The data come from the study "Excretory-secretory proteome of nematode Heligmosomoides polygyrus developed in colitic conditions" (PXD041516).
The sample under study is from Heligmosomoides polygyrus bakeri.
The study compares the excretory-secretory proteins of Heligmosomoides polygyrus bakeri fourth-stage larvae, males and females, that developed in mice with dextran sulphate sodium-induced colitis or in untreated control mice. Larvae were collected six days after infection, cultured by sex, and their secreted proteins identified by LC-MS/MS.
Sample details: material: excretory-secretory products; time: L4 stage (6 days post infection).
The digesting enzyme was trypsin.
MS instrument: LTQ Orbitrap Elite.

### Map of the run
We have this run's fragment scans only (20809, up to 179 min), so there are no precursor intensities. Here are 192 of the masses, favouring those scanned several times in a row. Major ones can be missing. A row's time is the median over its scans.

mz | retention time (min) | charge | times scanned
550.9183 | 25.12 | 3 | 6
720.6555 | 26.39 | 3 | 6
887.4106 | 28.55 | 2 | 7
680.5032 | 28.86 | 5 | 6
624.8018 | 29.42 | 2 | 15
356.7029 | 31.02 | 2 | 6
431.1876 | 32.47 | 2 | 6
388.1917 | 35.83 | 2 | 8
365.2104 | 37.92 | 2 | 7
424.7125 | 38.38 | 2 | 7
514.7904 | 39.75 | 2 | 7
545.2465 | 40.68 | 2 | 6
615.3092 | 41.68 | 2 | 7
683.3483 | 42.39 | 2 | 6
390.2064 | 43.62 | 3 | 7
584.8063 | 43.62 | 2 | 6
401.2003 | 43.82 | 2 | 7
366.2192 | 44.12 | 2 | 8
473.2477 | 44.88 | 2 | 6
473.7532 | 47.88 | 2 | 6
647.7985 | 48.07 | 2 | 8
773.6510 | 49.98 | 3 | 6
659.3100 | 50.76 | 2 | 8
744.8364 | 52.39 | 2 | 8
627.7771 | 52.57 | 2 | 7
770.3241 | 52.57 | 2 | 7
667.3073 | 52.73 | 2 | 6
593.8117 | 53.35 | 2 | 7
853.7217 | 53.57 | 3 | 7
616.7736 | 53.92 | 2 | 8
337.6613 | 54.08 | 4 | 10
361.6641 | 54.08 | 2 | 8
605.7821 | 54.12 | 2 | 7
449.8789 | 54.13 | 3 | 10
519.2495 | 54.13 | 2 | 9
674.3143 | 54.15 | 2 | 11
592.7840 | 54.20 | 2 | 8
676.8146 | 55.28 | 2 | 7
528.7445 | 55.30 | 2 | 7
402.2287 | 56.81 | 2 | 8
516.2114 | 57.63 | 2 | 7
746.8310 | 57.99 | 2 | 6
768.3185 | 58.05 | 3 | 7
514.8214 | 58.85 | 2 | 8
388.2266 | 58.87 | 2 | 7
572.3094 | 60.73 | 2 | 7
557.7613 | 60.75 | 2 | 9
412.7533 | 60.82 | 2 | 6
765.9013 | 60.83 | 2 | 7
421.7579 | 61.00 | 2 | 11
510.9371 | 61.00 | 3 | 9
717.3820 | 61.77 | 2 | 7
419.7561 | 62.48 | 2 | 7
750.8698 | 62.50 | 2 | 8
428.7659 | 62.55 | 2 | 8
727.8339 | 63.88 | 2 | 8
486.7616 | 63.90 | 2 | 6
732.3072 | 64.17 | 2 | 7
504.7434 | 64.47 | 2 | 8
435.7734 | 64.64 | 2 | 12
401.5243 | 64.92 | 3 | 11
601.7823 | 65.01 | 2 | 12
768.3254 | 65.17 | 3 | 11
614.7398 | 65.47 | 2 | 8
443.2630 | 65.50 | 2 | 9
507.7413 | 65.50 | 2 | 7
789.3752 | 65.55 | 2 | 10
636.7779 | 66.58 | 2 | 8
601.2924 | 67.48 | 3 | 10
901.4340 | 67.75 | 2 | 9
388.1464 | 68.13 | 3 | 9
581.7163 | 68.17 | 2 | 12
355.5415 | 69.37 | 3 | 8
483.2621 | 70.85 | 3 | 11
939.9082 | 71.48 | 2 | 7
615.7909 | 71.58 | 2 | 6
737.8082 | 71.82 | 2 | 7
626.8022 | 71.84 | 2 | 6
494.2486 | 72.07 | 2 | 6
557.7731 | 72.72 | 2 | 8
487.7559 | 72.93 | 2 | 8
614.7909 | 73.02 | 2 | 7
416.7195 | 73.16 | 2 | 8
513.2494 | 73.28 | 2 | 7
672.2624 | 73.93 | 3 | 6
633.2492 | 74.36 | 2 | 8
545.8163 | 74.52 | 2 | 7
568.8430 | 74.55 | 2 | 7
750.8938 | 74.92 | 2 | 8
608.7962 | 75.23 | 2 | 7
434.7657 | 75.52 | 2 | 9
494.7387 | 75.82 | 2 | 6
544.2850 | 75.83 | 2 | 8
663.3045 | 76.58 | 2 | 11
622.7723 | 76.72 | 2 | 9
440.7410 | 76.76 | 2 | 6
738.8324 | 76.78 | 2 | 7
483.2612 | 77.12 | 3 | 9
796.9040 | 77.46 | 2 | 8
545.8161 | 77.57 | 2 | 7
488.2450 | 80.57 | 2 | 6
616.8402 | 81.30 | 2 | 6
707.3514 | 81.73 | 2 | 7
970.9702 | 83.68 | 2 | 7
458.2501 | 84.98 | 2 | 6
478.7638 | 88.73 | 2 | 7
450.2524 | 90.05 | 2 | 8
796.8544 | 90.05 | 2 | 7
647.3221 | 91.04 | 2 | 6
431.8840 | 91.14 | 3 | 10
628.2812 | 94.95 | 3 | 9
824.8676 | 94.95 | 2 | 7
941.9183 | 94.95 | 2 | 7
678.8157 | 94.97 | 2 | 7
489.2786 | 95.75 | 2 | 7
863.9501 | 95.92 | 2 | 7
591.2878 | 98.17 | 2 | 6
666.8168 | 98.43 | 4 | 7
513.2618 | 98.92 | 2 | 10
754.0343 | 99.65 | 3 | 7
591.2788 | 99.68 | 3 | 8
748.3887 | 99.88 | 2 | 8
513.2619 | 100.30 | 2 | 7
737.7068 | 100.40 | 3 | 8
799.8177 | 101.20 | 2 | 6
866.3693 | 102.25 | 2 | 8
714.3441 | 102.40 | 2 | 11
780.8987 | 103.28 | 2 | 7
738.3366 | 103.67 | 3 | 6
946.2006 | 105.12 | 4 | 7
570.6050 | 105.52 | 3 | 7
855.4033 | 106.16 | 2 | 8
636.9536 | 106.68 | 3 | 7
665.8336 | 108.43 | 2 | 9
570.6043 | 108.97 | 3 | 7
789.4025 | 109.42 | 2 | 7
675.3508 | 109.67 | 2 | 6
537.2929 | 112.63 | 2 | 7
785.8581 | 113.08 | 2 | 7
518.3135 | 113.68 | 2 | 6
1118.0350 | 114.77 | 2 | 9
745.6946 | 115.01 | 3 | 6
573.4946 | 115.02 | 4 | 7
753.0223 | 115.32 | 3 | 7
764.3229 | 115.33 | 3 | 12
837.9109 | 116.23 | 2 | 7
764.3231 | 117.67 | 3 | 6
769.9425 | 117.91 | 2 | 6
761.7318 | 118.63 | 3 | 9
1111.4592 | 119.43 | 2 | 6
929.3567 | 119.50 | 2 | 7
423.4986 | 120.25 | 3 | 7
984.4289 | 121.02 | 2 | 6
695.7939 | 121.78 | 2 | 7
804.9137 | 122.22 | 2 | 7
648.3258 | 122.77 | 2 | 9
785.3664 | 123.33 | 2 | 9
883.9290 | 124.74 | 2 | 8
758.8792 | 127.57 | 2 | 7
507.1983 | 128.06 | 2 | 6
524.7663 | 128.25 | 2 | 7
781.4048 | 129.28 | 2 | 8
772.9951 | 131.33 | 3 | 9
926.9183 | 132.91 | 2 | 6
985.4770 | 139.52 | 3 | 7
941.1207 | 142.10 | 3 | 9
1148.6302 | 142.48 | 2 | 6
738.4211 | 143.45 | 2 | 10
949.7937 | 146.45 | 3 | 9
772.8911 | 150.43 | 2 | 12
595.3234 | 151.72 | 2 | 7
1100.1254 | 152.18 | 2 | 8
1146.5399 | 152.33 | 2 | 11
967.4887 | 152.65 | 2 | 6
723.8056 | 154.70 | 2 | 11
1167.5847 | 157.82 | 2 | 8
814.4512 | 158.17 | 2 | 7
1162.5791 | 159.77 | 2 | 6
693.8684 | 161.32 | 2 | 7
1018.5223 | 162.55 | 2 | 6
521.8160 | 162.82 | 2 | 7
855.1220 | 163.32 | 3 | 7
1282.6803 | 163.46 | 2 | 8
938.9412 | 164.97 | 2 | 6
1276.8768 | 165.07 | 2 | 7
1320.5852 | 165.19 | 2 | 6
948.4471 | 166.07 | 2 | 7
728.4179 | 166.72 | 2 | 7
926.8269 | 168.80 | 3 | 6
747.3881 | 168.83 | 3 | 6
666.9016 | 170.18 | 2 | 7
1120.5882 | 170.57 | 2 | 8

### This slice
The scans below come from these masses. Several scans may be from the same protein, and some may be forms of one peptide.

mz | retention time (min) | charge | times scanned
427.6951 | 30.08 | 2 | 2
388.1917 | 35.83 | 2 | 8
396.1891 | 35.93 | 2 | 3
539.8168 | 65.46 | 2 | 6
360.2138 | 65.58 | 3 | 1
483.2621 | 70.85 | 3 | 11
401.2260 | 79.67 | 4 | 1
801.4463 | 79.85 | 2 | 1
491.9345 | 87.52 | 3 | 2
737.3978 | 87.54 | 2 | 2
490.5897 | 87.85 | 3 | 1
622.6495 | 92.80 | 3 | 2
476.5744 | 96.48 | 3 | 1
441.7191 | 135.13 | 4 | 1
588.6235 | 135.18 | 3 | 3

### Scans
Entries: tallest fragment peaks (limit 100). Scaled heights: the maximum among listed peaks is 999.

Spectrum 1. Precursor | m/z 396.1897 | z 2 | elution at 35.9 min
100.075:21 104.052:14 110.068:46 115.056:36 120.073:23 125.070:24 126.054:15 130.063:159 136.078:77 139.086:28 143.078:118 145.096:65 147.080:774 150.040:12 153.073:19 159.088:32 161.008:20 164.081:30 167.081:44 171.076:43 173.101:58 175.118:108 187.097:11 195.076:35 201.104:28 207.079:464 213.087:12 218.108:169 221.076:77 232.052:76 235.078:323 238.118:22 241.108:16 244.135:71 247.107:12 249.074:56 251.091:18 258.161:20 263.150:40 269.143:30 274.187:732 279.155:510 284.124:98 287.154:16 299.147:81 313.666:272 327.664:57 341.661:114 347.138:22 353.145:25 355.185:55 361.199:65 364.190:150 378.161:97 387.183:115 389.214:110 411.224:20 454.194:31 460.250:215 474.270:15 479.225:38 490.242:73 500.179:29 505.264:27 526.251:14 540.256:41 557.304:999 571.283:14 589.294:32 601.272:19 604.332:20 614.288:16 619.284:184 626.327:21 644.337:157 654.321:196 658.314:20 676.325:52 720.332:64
Putative peptide: M(+15.99)SPADVR (99%)
Source protein: GLOBIN domain-containing protein (HPBE_LOCUS3712, A0A183FC19)
Ions assigned: 557.304 is y5, 274.187 is y2, 279.155 is y5++, 207.079 is a2, 235.078 is b2, 313.666 is y6-H2O++, 460.250 is y4, 644.337 is y6, 364.190 is parent-CH4SO++, 387.183 is parent-H2O++, 389.214 is y3, 175.118 is y1, 284.124 is PAD internal, 171.076 is b2-CH4SO, 454.194 is b5-CH4SO, 500.179 is b5-H2O, 626.327 is y6-H2O, 104.052 is imm(M)

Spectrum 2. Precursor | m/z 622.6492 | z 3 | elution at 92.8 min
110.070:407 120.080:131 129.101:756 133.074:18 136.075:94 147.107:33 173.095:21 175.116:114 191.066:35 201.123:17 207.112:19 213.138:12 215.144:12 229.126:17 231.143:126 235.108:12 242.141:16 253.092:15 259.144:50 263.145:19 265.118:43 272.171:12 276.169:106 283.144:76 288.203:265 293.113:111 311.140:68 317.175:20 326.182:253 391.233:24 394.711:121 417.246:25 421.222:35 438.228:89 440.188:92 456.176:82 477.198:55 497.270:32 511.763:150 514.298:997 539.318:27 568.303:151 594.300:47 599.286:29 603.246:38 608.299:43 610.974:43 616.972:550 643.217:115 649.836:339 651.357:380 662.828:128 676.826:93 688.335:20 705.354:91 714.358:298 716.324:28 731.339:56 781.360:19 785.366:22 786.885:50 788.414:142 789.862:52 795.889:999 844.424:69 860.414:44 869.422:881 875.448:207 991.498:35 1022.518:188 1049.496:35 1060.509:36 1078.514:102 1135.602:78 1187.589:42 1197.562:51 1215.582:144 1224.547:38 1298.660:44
Putative peptide: KFYEYLFSHHPELR (99%)
Source protein: GLOBIN domain-containing protein (HPBE_LOCUS3712, A0A183FC19)
Ions assigned: 795.889 is y12++, 514.298 is y4, 869.422 is y13++, 616.972 is parent-NH3+++, 110.070 is imm(H), 651.357 is y5, 649.836 is y10++, 714.358 is y11++, 288.203 is y2, 326.182 is y5++, 875.448 is y7, 1022.518 is y8, 568.303 is y9++, 511.763 is y8++, 1215.582 is b9, 788.414 is y6, 120.080 is imm(F), 394.711 is y6++, 293.113 is YE internal, 276.169 is b2, 1078.514 is b8, 136.075 is imm(Y), 676.826 is b10++, 705.354 is y11-H2O++, 438.228 is y7++, 456.176 is YEY internal, 1135.602 is y9, 283.144 is FY-CO internal, 844.424 is b6, 311.140 is FY internal, 731.339 is b5, 1197.562 is b9-H2O, 259.144 is b2-NH3, 786.885 is y12-H2O++, 1298.660 is y10, 860.414 is y13-H2O++, 265.118 is YE-CO internal, 608.299 is b9++, 1187.589 is a9, 603.246 is FYEY internal, 1060.509 is b8-H2O, 991.498 is b7, 421.222 is b3-H2O, 497.270 is y4-NH3, 599.286 is b9-H2O++, 417.246 is y3, 317.175 is y5-H2O++, 781.360 is b12-NH3++, 207.112 is FS-CO internal, 235.108 is FS internal

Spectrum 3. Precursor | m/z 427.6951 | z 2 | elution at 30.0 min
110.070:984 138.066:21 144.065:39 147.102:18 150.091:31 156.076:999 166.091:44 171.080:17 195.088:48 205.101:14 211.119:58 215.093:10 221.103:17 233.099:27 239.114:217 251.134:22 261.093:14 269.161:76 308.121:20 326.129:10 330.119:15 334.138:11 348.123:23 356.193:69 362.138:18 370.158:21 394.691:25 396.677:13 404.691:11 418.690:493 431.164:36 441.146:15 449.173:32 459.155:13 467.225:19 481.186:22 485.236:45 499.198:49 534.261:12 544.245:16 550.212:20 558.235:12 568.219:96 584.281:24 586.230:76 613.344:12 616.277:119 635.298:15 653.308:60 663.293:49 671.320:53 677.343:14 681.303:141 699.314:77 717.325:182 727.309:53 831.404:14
Putative peptide: HTMESLH (99%)
Source protein: GLOBIN domain-containing protein (HPBE_LOCUS3712, A0A183FC19)
Ions assigned: 156.076 is y1, 110.070 is imm(H), 418.690 is parent-H2O++, 239.114 is b2, 717.325 is y6, 681.303 is b6-H2O, 616.277 is y5, 568.219 is b5-H2O, 699.314 is b6, 586.230 is b5, 269.161 is y2, 356.193 is y3, 211.119 is a2, 671.320 is a6, 499.198 is b4, 485.236 is y4, 449.173 is TMES internal, 348.123 is MES internal, 481.186 is b4-H2O, 370.158 is b3, 138.066 is y1-H2O, 467.225 is y4-H2O, 362.138 is TME internal, 221.103 is b2-H2O, 261.093 is ME internal, 558.235 is a5

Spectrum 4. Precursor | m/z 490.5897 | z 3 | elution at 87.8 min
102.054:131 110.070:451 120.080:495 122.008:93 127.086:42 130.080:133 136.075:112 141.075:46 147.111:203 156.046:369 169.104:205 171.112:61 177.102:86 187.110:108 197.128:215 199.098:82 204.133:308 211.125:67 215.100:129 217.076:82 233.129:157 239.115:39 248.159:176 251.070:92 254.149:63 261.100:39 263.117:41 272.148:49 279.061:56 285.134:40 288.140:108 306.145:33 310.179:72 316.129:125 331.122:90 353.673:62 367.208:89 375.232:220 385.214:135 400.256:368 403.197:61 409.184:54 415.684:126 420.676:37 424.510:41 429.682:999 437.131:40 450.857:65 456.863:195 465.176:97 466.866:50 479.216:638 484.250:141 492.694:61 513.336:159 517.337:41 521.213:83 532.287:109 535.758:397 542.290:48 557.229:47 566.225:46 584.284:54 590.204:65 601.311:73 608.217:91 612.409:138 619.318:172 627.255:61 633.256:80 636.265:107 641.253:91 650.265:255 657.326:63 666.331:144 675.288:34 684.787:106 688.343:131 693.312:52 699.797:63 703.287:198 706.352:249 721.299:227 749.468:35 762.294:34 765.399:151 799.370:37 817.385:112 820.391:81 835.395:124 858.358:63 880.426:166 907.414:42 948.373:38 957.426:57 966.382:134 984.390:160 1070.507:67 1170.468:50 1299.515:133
Putative peptide: HTMESLHVIPVGK + a sodium ion in place of a proton (+21.982 Da) (site open) (90%)
Source protein: GLOBIN domain-containing protein (HPBE_LOCUS3712, A0A183FC19)
Ions assigned: 429.682 is b7++, 479.216 is b8++, 110.070 is imm(H), 535.758 is b9++, 400.256 is y4, 204.133 is y2, 721.299 is b6, 375.232 is y7++, 147.111 is y1, 703.287 is b6-H2O, 513.336 is y5, 612.409 is y6, 187.110 is y2-NH3, 608.217 is b5, 1070.507 is b9, 590.204 is b5-H2O, 254.149 is PVG internal, 858.358 is b7, 957.426 is b8, 584.284 is b10++, 542.290 is y10-NH3++, 239.115 is b2, 420.676 is b7-H2O++, 749.468 is y7

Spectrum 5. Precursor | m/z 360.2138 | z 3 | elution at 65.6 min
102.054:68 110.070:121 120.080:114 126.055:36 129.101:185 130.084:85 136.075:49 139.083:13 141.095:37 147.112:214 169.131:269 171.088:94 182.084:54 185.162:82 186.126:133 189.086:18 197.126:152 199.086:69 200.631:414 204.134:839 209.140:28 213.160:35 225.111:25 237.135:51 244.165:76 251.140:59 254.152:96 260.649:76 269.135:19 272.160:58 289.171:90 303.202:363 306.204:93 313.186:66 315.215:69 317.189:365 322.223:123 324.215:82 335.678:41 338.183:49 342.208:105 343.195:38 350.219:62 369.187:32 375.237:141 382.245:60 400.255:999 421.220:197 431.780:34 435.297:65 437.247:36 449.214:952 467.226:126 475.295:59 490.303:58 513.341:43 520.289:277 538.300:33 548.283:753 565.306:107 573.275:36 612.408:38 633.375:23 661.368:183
Against scan 4, this peptide measures about 391.13 Da lighter. Shared peaks include that scan's y1, y2, y4, y5, y6 and y7++. Moved by the same mass: scan 4's b7 to 467.226 (b4 here).
Putative peptide: ESLHVIPVGK (99%)
Source protein: GLOBIN domain-containing protein (HPBE_LOCUS3712, A0A183FC19)
Ions assigned: 400.255 is y4, 449.214 is b4-H2O, 204.134 is y2, 548.283 is b5-H2O, 200.631 is y4++, 303.202 is y3, 147.112 is y1, 129.101 is y1-H2O, 661.368 is b6-H2O, 375.237 is y7++, 467.226 is b4, 110.070 is imm(H), 254.152 is PVG internal, 130.084 is y1-NH3, 102.054 is a1, 350.219 is LHV internal, 382.245 is y4-H2O, 475.295 is y9++, 237.135 is HV internal, 338.183 is SLH internal, 513.341 is y5, 612.408 is y6, 213.160 is VI internal, 431.780 is y8++, 209.140 is HV-CO internal, 225.111 is b4-H2O++, 189.086 is a2

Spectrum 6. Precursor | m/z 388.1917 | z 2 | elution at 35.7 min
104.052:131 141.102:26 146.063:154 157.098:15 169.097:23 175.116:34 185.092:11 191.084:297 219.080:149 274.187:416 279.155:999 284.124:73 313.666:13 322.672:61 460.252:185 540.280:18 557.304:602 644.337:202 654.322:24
Compared with scan 1, the neutral mass is about 16.00 Da lighter. Recurring here: that scan's y2, y4, y5, y5++ and y6. Shifted by that mass: that scan's b2 to 219.080.
Putative peptide: MSPADVR (99%)
Source protein: GLOBIN domain-containing protein (HPBE_LOCUS3712, A0A183FC19)
Ions assigned: 279.155 is y5++, 557.304 is y5, 274.187 is y2, 191.084 is a2, 644.337 is y6, 460.252 is y4, 219.080 is b2, 104.052 is imm(M), 284.124 is PAD internal, 322.672 is y6++, 141.102 is PA-CO internal, 169.097 is PA internal, 540.280 is y5-NH3, 157.098 is SP-CO internal, 313.666 is y6-H2O++, 185.092 is SP internal

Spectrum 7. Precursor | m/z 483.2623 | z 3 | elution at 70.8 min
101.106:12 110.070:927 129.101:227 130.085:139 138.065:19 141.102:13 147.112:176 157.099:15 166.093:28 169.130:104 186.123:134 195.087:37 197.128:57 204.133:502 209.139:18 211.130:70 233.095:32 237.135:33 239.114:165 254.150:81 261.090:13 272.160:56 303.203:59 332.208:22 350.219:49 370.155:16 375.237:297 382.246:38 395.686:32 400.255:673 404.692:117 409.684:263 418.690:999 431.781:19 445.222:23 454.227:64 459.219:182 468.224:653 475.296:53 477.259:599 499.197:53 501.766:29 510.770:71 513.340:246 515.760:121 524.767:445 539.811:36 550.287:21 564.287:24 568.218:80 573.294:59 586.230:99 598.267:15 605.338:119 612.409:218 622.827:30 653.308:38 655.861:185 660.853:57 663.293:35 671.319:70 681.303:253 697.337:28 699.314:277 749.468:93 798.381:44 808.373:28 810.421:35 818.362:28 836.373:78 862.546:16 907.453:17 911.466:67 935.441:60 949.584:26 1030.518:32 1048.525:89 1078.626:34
Relative to scan 4, the neutral mass is about 21.98 Da lighter. The peaks in common include that scan's b2, y1, y2, y4, y5, y6, y7 and y7++. Shifted by that mass, divided by the ion's charge: that scan's b5 to 586.230, b6 to 699.314, b7 to 836.373, b7++ to 418.690, b8 to 935.441.
Putative peptide: HTMESLHVIPVGK (99%)
Source protein: GLOBIN domain-containing protein (HPBE_LOCUS3712, A0A183FC19)
Ions assigned: 418.690 is b7++, 110.070 is imm(H), 400.255 is y4, 468.224 is b8++, 477.259 is parent-H2O+++, 204.133 is y2, 524.767 is b9++, 375.237 is y7++, 699.314 is b6, 409.684 is b7-H2O++, 681.303 is b6-H2O, 513.340 is y5, 612.409 is y6, 655.861 is y12++, 459.219 is b8-H2O++, 147.112 is y1, 239.114 is b2, 130.085 is y1-NH3, 186.123 is y2-H2O, 515.760 is b9-H2O++, 605.338 is y11++, 586.230 is b5, 749.468 is y7, 1048.525 is b9, 254.150 is PVG internal, 568.218 is b5-H2O, 836.373 is b7, 671.319 is a6, 935.441 is b8, 573.294 is b10++, 303.203 is y3, 197.128 is PV internal, 475.296 is y9++, 499.197 is b4, 350.219 is LHV internal, 382.246 is y4-H2O, 539.811 is y10++, 1078.626 is y10, 237.135 is HV internal, 233.095 is TM internal, 1030.518 is b9-H2O, 622.827 is b11++, 808.373 is a7, 818.362 is b7-H2O, 949.584 is y9, 564.287 is b10-H2O++, 431.781 is y8++, 209.139 is HV-CO internal, 862.546 is y8, 370.155 is b3, 157.099 is VG internal, 261.090 is ME internal, 101.106 is imm(K)

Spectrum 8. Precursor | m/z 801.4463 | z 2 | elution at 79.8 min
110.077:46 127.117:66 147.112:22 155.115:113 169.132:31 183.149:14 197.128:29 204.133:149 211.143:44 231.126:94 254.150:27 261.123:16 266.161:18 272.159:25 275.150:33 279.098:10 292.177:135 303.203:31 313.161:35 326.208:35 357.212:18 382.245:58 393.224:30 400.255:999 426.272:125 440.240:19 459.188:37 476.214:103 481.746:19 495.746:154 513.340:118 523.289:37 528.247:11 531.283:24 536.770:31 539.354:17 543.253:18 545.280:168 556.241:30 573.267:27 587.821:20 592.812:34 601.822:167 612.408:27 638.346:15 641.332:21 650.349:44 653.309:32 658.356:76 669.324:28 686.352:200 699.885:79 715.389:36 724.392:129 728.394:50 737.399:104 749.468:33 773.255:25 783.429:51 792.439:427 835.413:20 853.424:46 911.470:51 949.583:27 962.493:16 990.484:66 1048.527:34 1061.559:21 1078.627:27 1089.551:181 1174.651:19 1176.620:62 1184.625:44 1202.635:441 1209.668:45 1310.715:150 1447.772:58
Compared with scan 7, the neutral mass is about 154.11 Da heavier. Shared peaks include that scan's y2, y3, y4, y5, y6, y7, y9 and y10. Moved by the same mass, divided by the ion's charge: that scan's b2 to 393.224 (b3 here), b4 to 653.309 (b5 here), b6 to 853.424 (b7 here), b7 to 990.484 (b8 here), b7++ to 495.746 (b8++ here).
Putative peptide: (+26.02)-KHTMESLHVIPVGK (90%)
Source protein: GLOBIN domain-containing protein (HPBE_LOCUS3712, A0A183FC19)
Ions assigned: 400.255 is y4, 1202.635 is b10, 792.439 is parent-H2O++, 1089.551 is b9, 545.280 is b9++, 601.822 is b10++, 495.746 is b8++, 1310.715 is y12, 204.133 is y2, 292.177 is b2, 724.392 is y13++, 513.340 is y5, 699.885 is b12++, 990.484 is b8, 1447.772 is y13, 382.245 is y4-H2O, 728.394 is b13++, 853.424 is b7, 1209.668 is y11, 650.349 is b11++, 1184.625 is b10-H2O, 211.143 is IP internal, 715.389 is y13-H2O++, 592.812 is b10-H2O++, 749.468 is y7, 275.150 is b2-NH3, 653.309 is b5, 303.203 is y3, 169.132 is PV-CO internal, 536.770 is b9-NH3++, 393.224 is b3, 197.128 is PV internal, 254.150 is PVG internal, 949.583 is y9, 612.408 is y6, 1078.627 is y10, 147.112 is y1, 1061.559 is a9, 835.413 is b7-H2O, 962.493 is a8, 183.149 is IP-CO internal

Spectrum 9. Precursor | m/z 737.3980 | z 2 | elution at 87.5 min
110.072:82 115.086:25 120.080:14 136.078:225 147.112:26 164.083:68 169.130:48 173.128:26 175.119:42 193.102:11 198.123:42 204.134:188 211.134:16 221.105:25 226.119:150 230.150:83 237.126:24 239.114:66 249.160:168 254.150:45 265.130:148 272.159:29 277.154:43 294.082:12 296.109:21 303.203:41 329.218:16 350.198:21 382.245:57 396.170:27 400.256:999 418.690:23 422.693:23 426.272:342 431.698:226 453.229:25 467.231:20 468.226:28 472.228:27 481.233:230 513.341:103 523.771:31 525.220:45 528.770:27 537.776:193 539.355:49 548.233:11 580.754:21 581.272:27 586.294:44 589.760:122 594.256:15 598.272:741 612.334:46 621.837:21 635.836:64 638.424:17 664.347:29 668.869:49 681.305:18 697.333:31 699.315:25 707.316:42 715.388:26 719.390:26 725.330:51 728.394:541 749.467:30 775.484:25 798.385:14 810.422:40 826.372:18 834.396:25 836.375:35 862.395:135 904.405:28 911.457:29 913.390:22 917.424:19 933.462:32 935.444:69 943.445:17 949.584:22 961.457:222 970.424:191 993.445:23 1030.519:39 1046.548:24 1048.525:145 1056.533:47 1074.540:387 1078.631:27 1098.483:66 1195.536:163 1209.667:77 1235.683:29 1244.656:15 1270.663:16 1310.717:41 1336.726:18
Putative peptide: (+26.02)-HTMESLHVIPVGK (35%) / something unlisted (65%)
Source protein: GLOBIN domain-containing protein (HPBE_LOCUS3712, A0A183FC19), if the peptide is right
Ions assigned: 400.256 is y4, 728.394 is parent-H2O++, 1074.540 is b9, 481.233 is b8++, 431.698 is b7++, 961.457 is b8, 537.776 is b9++, 204.134 is y2, 265.130 is b2, 862.395 is b7, 513.341 is y5, 110.072 is imm(H), 1209.667 is y11, 164.083 is b1, 635.836 is b11++, 382.245 is y4-H2O, 725.330 is b6, 1056.533 is b9-H2O, 254.150 is PVG internal, 707.316 is b6-H2O, 303.203 is y3, 1310.717 is y12, 933.462 is a8, 697.333 is a6, 749.467 is y7, 664.347 is b12++, 472.228 is b8-H2O++, 396.170 is b3, 528.770 is b9-H2O++, 1078.631 is y10, 147.112 is y1, 834.396 is a7, 1046.548 is a9, 422.693 is b7-H2O++, 949.584 is y9, 943.445 is b8-H2O, 1270.663 is b11

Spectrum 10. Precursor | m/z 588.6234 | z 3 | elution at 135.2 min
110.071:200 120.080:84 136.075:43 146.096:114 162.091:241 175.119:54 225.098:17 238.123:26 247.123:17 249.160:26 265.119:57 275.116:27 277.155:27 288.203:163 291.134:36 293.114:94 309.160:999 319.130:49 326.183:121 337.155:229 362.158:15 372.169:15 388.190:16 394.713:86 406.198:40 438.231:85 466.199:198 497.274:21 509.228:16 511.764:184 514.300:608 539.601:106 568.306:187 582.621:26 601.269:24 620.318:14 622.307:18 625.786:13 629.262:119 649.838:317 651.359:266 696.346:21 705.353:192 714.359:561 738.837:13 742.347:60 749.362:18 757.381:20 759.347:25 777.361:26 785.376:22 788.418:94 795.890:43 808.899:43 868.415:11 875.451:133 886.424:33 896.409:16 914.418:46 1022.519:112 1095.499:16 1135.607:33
Against scan 2, this peptide measures about 102.08 Da lighter. The peaks in common include that scan's y7++, y8, y8++, y9, y9++, y10++, y11++ and y12++. Shifted by that mass, divided by the ion's charge: that scan's b5 to 629.262 (b4 here), b6 to 742.347 (b5 here), b10++ to 625.786 (b9++ here).
Putative peptide: (+26.02)-FYEYLFSHHPELR (85%) / something unlisted (15%)
Source protein: GLOBIN domain-containing protein (HPBE_LOCUS3712, A0A183FC19)
Ions assigned: 309.160 is a2, 514.300 is y4, 714.359 is y11++, 649.838 is y10++, 651.359 is y5, 337.155 is b2, 110.071 is imm(H), 466.199 is b3, 705.353 is y11-H2O++, 568.306 is y9++, 511.764 is y8++, 288.203 is y2, 875.451 is y7, 326.183 is y5++, 629.262 is b4, 146.096 is a1, 1022.519 is y8, 293.114 is YE internal, 788.418 is y6, 394.713 is y6++, 438.231 is y7++, 120.080 is imm(F), 742.347 is b5, 265.119 is YE-CO internal, 175.119 is y1, 795.890 is y12++, 136.075 is imm(Y), 406.198 is EYL internal, 1135.607 is y9, 277.155 is YL internal, 249.160 is YL-CO internal, 582.621 is parent-H2O+++, 601.269 is a4, 497.274 is y4-NH3, 225.098 is SH internal, 509.228 is FSHH internal, 388.190 is EYL-H2O internal, 1095.499 is b8-H2O, 362.158 is SHH internal, 372.169 is FSH internal, 625.786 is b9++, 738.837 is b11++

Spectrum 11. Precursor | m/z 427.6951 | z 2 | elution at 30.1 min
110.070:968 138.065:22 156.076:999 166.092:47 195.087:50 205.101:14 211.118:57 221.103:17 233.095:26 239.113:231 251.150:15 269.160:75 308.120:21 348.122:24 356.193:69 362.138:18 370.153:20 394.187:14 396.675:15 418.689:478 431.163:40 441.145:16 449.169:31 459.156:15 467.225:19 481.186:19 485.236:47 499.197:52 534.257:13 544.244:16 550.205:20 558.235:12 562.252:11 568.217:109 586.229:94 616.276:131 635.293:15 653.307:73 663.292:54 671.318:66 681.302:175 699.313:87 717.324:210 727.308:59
Same precursor as scan 3 and at about the same time. Shared peaks include scan 3's b5, b6, y1, y2, y3, y4, y5 and y6.
Putative peptide: HTMESLH (99%)
Source protein: GLOBIN domain-containing protein (HPBE_LOCUS3712, A0A183FC19)
Ions assigned: 156.076 is y1, 110.070 is imm(H), 418.689 is parent-H2O++, 239.113 is b2, 717.324 is y6, 681.302 is b6-H2O, 616.276 is y5, 568.217 is b5-H2O, 586.229 is b5, 699.313 is b6, 269.160 is y2, 356.193 is y3, 671.318 is a6, 211.118 is a2, 499.197 is b4, 485.236 is y4, 449.169 is TMES internal, 233.095 is TM internal, 348.122 is MES internal, 138.065 is y1-H2O, 370.153 is b3, 481.186 is b4-H2O, 467.225 is y4-H2O, 362.138 is TME internal, 221.103 is b2-H2O, 251.150 is y2-H2O, 205.101 is TM-CO internal, 558.235 is a5

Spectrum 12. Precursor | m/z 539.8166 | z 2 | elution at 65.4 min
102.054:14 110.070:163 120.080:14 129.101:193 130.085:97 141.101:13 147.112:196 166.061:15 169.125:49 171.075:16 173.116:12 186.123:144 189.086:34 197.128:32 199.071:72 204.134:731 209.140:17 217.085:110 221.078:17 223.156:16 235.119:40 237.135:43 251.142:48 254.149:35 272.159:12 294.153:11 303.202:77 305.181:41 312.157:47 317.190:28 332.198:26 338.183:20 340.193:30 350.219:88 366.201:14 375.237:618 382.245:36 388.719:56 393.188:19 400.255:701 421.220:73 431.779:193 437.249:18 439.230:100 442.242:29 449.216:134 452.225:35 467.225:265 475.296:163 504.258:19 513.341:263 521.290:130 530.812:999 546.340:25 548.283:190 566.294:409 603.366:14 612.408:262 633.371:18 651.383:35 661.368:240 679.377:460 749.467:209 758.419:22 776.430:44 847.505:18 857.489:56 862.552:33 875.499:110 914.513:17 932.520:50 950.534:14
The same neutral mass as scan 5, at another charge and at about the same time. Shared peaks include that scan's y2, y3, y4, y5, y6, y7++, y8++ and y9++.
Putative peptide: ESLHVIPVGK (99%)
Source protein: GLOBIN domain-containing protein (HPBE_LOCUS3712, A0A183FC19)
Ions assigned: 530.812 is parent-H2O++, 204.134 is y2, 400.255 is y4, 375.237 is y7++, 679.377 is b6, 566.294 is b5, 467.225 is b4, 513.341 is y5, 612.408 is y6, 661.368 is b6-H2O, 749.467 is y7, 147.112 is y1, 431.779 is y8++, 129.101 is y1-H2O, 548.283 is b5-H2O, 475.296 is y9++, 110.070 is imm(H), 186.123 is y2-H2O, 449.216 is b4-H2O, 875.499 is b8, 217.085 is b2, 439.230 is a4, 130.085 is y1-NH3, 350.219 is LHV internal, 303.202 is y3, 199.071 is b2-H2O, 857.489 is b8-H2O, 388.719 is b7++, 932.520 is b9, 312.157 is b3-H2O, 776.430 is b7, 237.135 is HV internal, 382.245 is y4-H2O, 254.149 is PVG internal, 651.383 is a6, 189.086 is a2, 862.552 is y8, 197.128 is PV internal, 340.193 is b6++, 758.419 is b7-H2O, 338.183 is SLH internal, 847.505 is a8, 437.249 is SLHV internal, 209.140 is HV-CO internal, 914.513 is b9-H2O, 102.054 is a1

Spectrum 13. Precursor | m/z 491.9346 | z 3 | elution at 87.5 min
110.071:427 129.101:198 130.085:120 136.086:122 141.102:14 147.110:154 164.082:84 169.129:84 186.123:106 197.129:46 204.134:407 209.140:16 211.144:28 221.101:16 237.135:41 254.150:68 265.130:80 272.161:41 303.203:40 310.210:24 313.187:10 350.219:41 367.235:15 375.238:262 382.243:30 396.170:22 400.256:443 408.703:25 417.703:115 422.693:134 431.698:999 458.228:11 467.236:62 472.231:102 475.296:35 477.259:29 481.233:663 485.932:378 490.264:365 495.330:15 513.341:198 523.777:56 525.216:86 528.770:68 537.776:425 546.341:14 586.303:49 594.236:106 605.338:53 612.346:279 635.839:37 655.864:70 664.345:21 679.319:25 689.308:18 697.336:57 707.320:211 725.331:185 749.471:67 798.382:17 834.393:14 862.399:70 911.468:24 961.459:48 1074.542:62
Against scan 7, the neutral mass is about 26.02 Da heavier. The peaks in common include scan 7's y3, y4, y5, y7, y7++, y9++, y11++ and y12++. Moved by the same mass, divided by the ion's charge: scan 7's b2 to 265.130, b3 to 396.170, b4 to 525.216, b6 to 725.331, b7++ to 431.698.
Putative peptide: (+26.02)-HTMESLHVIPVGK (70%) / something unlisted (30%)
Source protein: GLOBIN domain-containing protein (HPBE_LOCUS3712, A0A183FC19), if the peptide is right
Ions assigned: 431.698 is b7++, 481.233 is b8++, 400.256 is y4, 110.071 is imm(H), 537.776 is b9++, 204.134 is y2, 485.932 is parent-H2O+++, 375.238 is y7++, 707.320 is b6-H2O, 513.341 is y5, 725.331 is b6, 422.693 is b7-H2O++, 136.086 is a1, 130.085 is y1-NH3, 594.236 is b5-H2O, 186.123 is y2-H2O, 472.231 is b8-H2O++, 525.216 is b4, 164.082 is b1, 265.130 is b2, 655.864 is y12++, 528.770 is b9-H2O++, 254.150 is PVG internal, 749.471 is y7, 1074.542 is b9, 697.336 is a6, 605.338 is y11++, 586.303 is b10++, 961.459 is b8, 197.129 is PV internal, 237.135 is a2, 350.219 is LHV internal, 303.203 is y3, 635.839 is b11++, 475.296 is y9++, 382.243 is y4-H2O, 211.144 is IP internal, 396.170 is b3, 664.345 is b12++, 367.235 is IPVG internal

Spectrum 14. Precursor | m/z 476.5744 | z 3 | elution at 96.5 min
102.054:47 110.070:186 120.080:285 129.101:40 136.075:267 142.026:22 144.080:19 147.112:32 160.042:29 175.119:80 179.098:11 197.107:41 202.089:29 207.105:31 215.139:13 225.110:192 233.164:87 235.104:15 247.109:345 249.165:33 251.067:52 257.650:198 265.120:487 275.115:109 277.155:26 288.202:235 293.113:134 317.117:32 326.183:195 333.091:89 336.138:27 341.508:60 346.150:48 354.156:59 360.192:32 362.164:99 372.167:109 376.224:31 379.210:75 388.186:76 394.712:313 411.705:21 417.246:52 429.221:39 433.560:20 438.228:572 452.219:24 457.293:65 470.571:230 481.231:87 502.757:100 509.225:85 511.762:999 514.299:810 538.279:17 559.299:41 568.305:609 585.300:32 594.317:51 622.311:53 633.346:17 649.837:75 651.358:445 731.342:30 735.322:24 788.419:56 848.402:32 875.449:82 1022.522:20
Against scan 2, this peptide measures about 438.22 Da lighter. Shared peaks include that scan's y6, y6++, y7, y7++, y8, y8++, y9++ and y10++. Shifted by that mass: scan 2's b5 to 293.113 (b2 here).
Putative peptide: EYLFSHHPELR (99%)
Source protein: GLOBIN domain-containing protein (HPBE_LOCUS3712, A0A183FC19)
Ions assigned: 511.762 is y8++, 514.299 is y4, 568.305 is y9++, 438.228 is y7++, 265.120 is a2, 651.358 is y5, 394.712 is y6++, 120.080 is imm(F), 136.075 is imm(Y), 288.202 is y2, 470.571 is parent-H2O+++, 257.650 is y4++, 326.183 is y5++, 110.070 is imm(H), 293.113 is b2, 372.167 is FSH internal, 502.757 is y8-H2O++, 509.225 is FSHH internal, 875.449 is y7, 175.119 is y1, 388.186 is b3-H2O, 649.837 is y10++, 341.508 is y8+++, 354.156 is FSH-H2O internal, 788.419 is y6, 417.246 is y3, 102.054 is a1, 559.299 is y9-H2O++, 429.221 is y7-H2O++, 277.155 is YL internal, 433.560 is y10+++, 1022.522 is y8, 633.346 is y5-H2O

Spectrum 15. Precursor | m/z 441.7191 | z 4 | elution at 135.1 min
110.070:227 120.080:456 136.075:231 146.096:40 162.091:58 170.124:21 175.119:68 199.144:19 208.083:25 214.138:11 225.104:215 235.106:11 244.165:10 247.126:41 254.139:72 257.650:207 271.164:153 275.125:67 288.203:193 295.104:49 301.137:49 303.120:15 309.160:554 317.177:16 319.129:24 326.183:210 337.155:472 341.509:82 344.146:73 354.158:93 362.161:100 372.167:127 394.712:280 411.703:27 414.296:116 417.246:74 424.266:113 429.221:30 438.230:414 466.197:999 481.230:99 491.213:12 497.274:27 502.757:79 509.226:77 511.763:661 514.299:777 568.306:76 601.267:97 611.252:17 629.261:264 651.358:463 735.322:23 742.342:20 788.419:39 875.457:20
The same neutral mass as scan 10, at another charge and at about the same time. Shared peaks include that scan's y5, y5++, y6, y6++, y7, y7++, y8++ and y9++.
Putative peptide: (+26.02)-FYEYLFSHHPELR (90%)
Source protein: GLOBIN domain-containing protein (HPBE_LOCUS3712, A0A183FC19)
Ions assigned: 466.197 is b3, 514.299 is y4, 511.763 is y8++, 309.160 is a2, 337.155 is b2, 651.358 is y5, 120.080 is imm(F), 438.230 is y7++, 394.712 is y6++, 629.261 is b4, 136.075 is imm(Y), 110.070 is imm(H), 326.183 is y5++, 257.650 is y4++, 288.203 is y2, 372.167 is FSH internal, 601.267 is a4, 354.158 is FSH-H2O internal, 341.509 is y8+++, 502.757 is y8-H2O++, 509.226 is FSHH internal, 568.306 is y9++, 417.246 is y3, 175.119 is y1, 275.125 is HH internal, 146.096 is a1, 788.419 is y6, 429.221 is y7-H2O++, 497.274 is y4-NH3, 875.457 is y7, 742.342 is b5, 611.252 is b4-H2O, 317.177 is y5-H2O++, 235.106 is FS internal

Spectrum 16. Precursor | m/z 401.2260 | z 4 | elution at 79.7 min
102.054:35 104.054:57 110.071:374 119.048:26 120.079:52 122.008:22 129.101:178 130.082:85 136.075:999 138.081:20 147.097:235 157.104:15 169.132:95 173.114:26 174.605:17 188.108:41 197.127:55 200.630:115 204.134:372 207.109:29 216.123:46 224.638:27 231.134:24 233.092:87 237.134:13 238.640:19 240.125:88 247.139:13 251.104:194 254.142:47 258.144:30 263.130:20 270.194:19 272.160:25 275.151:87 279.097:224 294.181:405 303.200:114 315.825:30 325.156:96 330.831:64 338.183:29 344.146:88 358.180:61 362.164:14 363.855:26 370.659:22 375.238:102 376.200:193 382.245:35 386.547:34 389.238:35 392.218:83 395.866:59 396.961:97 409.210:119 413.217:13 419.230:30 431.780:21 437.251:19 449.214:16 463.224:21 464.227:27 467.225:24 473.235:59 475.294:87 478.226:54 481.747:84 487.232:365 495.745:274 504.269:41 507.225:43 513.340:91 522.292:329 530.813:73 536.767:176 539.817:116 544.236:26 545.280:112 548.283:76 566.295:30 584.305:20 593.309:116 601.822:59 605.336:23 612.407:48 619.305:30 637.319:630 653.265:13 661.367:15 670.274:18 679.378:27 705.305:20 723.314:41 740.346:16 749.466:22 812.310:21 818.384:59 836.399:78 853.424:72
Same neutral mass as scan 8, at another charge and at about the same time. The peaks in common include scan 8's b8++, b9++, b10++, y2, y3, y5, y6 and y7.
Putative peptide: (+26.02)-KHTMESLHVIPVGK (75%) / something unlisted (25%)
Source protein: GLOBIN domain-containing protein (HPBE_LOCUS3712, A0A183FC19), if the peptide is right
Ions assigned: 110.071 is imm(H), 204.134 is y2, 487.232 is b8-NH3++, 495.745 is b8++, 376.200 is b3-NH3, 129.101 is y1-H2O, 536.767 is b9-NH3++, 539.817 is y10++, 593.309 is b10-NH3++, 200.630 is y4++, 303.200 is y3, 545.280 is b9++, 375.238 is y7++, 513.340 is y5, 275.151 is b2-NH3, 475.294 is y9++, 836.399 is b7-NH3, 530.813 is y10-H2O++, 853.424 is b7, 330.831 is b8+++, 601.822 is b10++, 104.054 is imm(M), 612.407 is y6, 723.314 is b6-NH3, 188.108 is b3-H2O++, 382.245 is y4-H2O, 102.054 is imm(E), 338.183 is SLH internal, 363.855 is b9+++, 467.225 is ESLH internal, 605.336 is y11++, 749.466 is y7, 431.780 is y8++, 138.081 is b2-NH3++, 437.251 is SLHV internal, 740.346 is b6, 362.164 is b6-NH3++

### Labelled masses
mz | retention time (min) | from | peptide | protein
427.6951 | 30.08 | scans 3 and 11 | HTMESLH | GLOBIN domain-containing protein (A0A183FC19)
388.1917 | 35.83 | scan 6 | MSPADVR | GLOBIN domain-containing protein (A0A183FC19)
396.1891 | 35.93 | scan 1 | M(+15.99)SPADVR | GLOBIN domain-containing protein (A0A183FC19)
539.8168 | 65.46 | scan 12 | ESLHVIPVGK | GLOBIN domain-containing protein (A0A183FC19)
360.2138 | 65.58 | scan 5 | ESLHVIPVGK | GLOBIN domain-containing protein (A0A183FC19)
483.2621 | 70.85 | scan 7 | HTMESLHVIPVGK | GLOBIN domain-containing protein (A0A183FC19)
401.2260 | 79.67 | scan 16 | (+26.02)-KHTMESLHVIPVGK (uncertain) | GLOBIN domain-containing protein (A0A183FC19), if the peptide is right
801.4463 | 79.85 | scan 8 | (+26.02)-KHTMESLHVIPVGK | GLOBIN domain-containing protein (A0A183FC19)
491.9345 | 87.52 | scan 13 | (+26.02)-HTMESLHVIPVGK (uncertain) | GLOBIN domain-containing protein (A0A183FC19), if the peptide is right
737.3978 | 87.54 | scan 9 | (+26.02)-HTMESLHVIPVGK (only a guess) | GLOBIN domain-containing protein (A0A183FC19), if the peptide is right
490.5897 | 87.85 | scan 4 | HTMESLHVIPVGK and a sodium ion in place of a proton (+21.982 Da), position not fixed by the fragments | GLOBIN domain-containing protein (A0A183FC19)
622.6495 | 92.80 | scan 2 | KFYEYLFSHHPELR | GLOBIN domain-containing protein (A0A183FC19)
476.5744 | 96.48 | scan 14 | EYLFSHHPELR | GLOBIN domain-containing protein (A0A183FC19)
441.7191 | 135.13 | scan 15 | (+26.02)-FYEYLFSHHPELR | GLOBIN domain-containing protein (A0A183FC19)
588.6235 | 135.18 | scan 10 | (+26.02)-FYEYLFSHHPELR | GLOBIN domain-containing protein (A0A183FC19)

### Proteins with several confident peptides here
- Scans 1, 2, 3, 4, 5, 6, 7, 8, 10, 11, 12, 14 and 15: 8 peptides of GLOBIN domain-containing protein (HPBE_LOCUS3712, A0A183FC19). These scans cover residues 1-21 and 31-44 of its 158 residues. Scans 9, 13 and 16 may belong here too.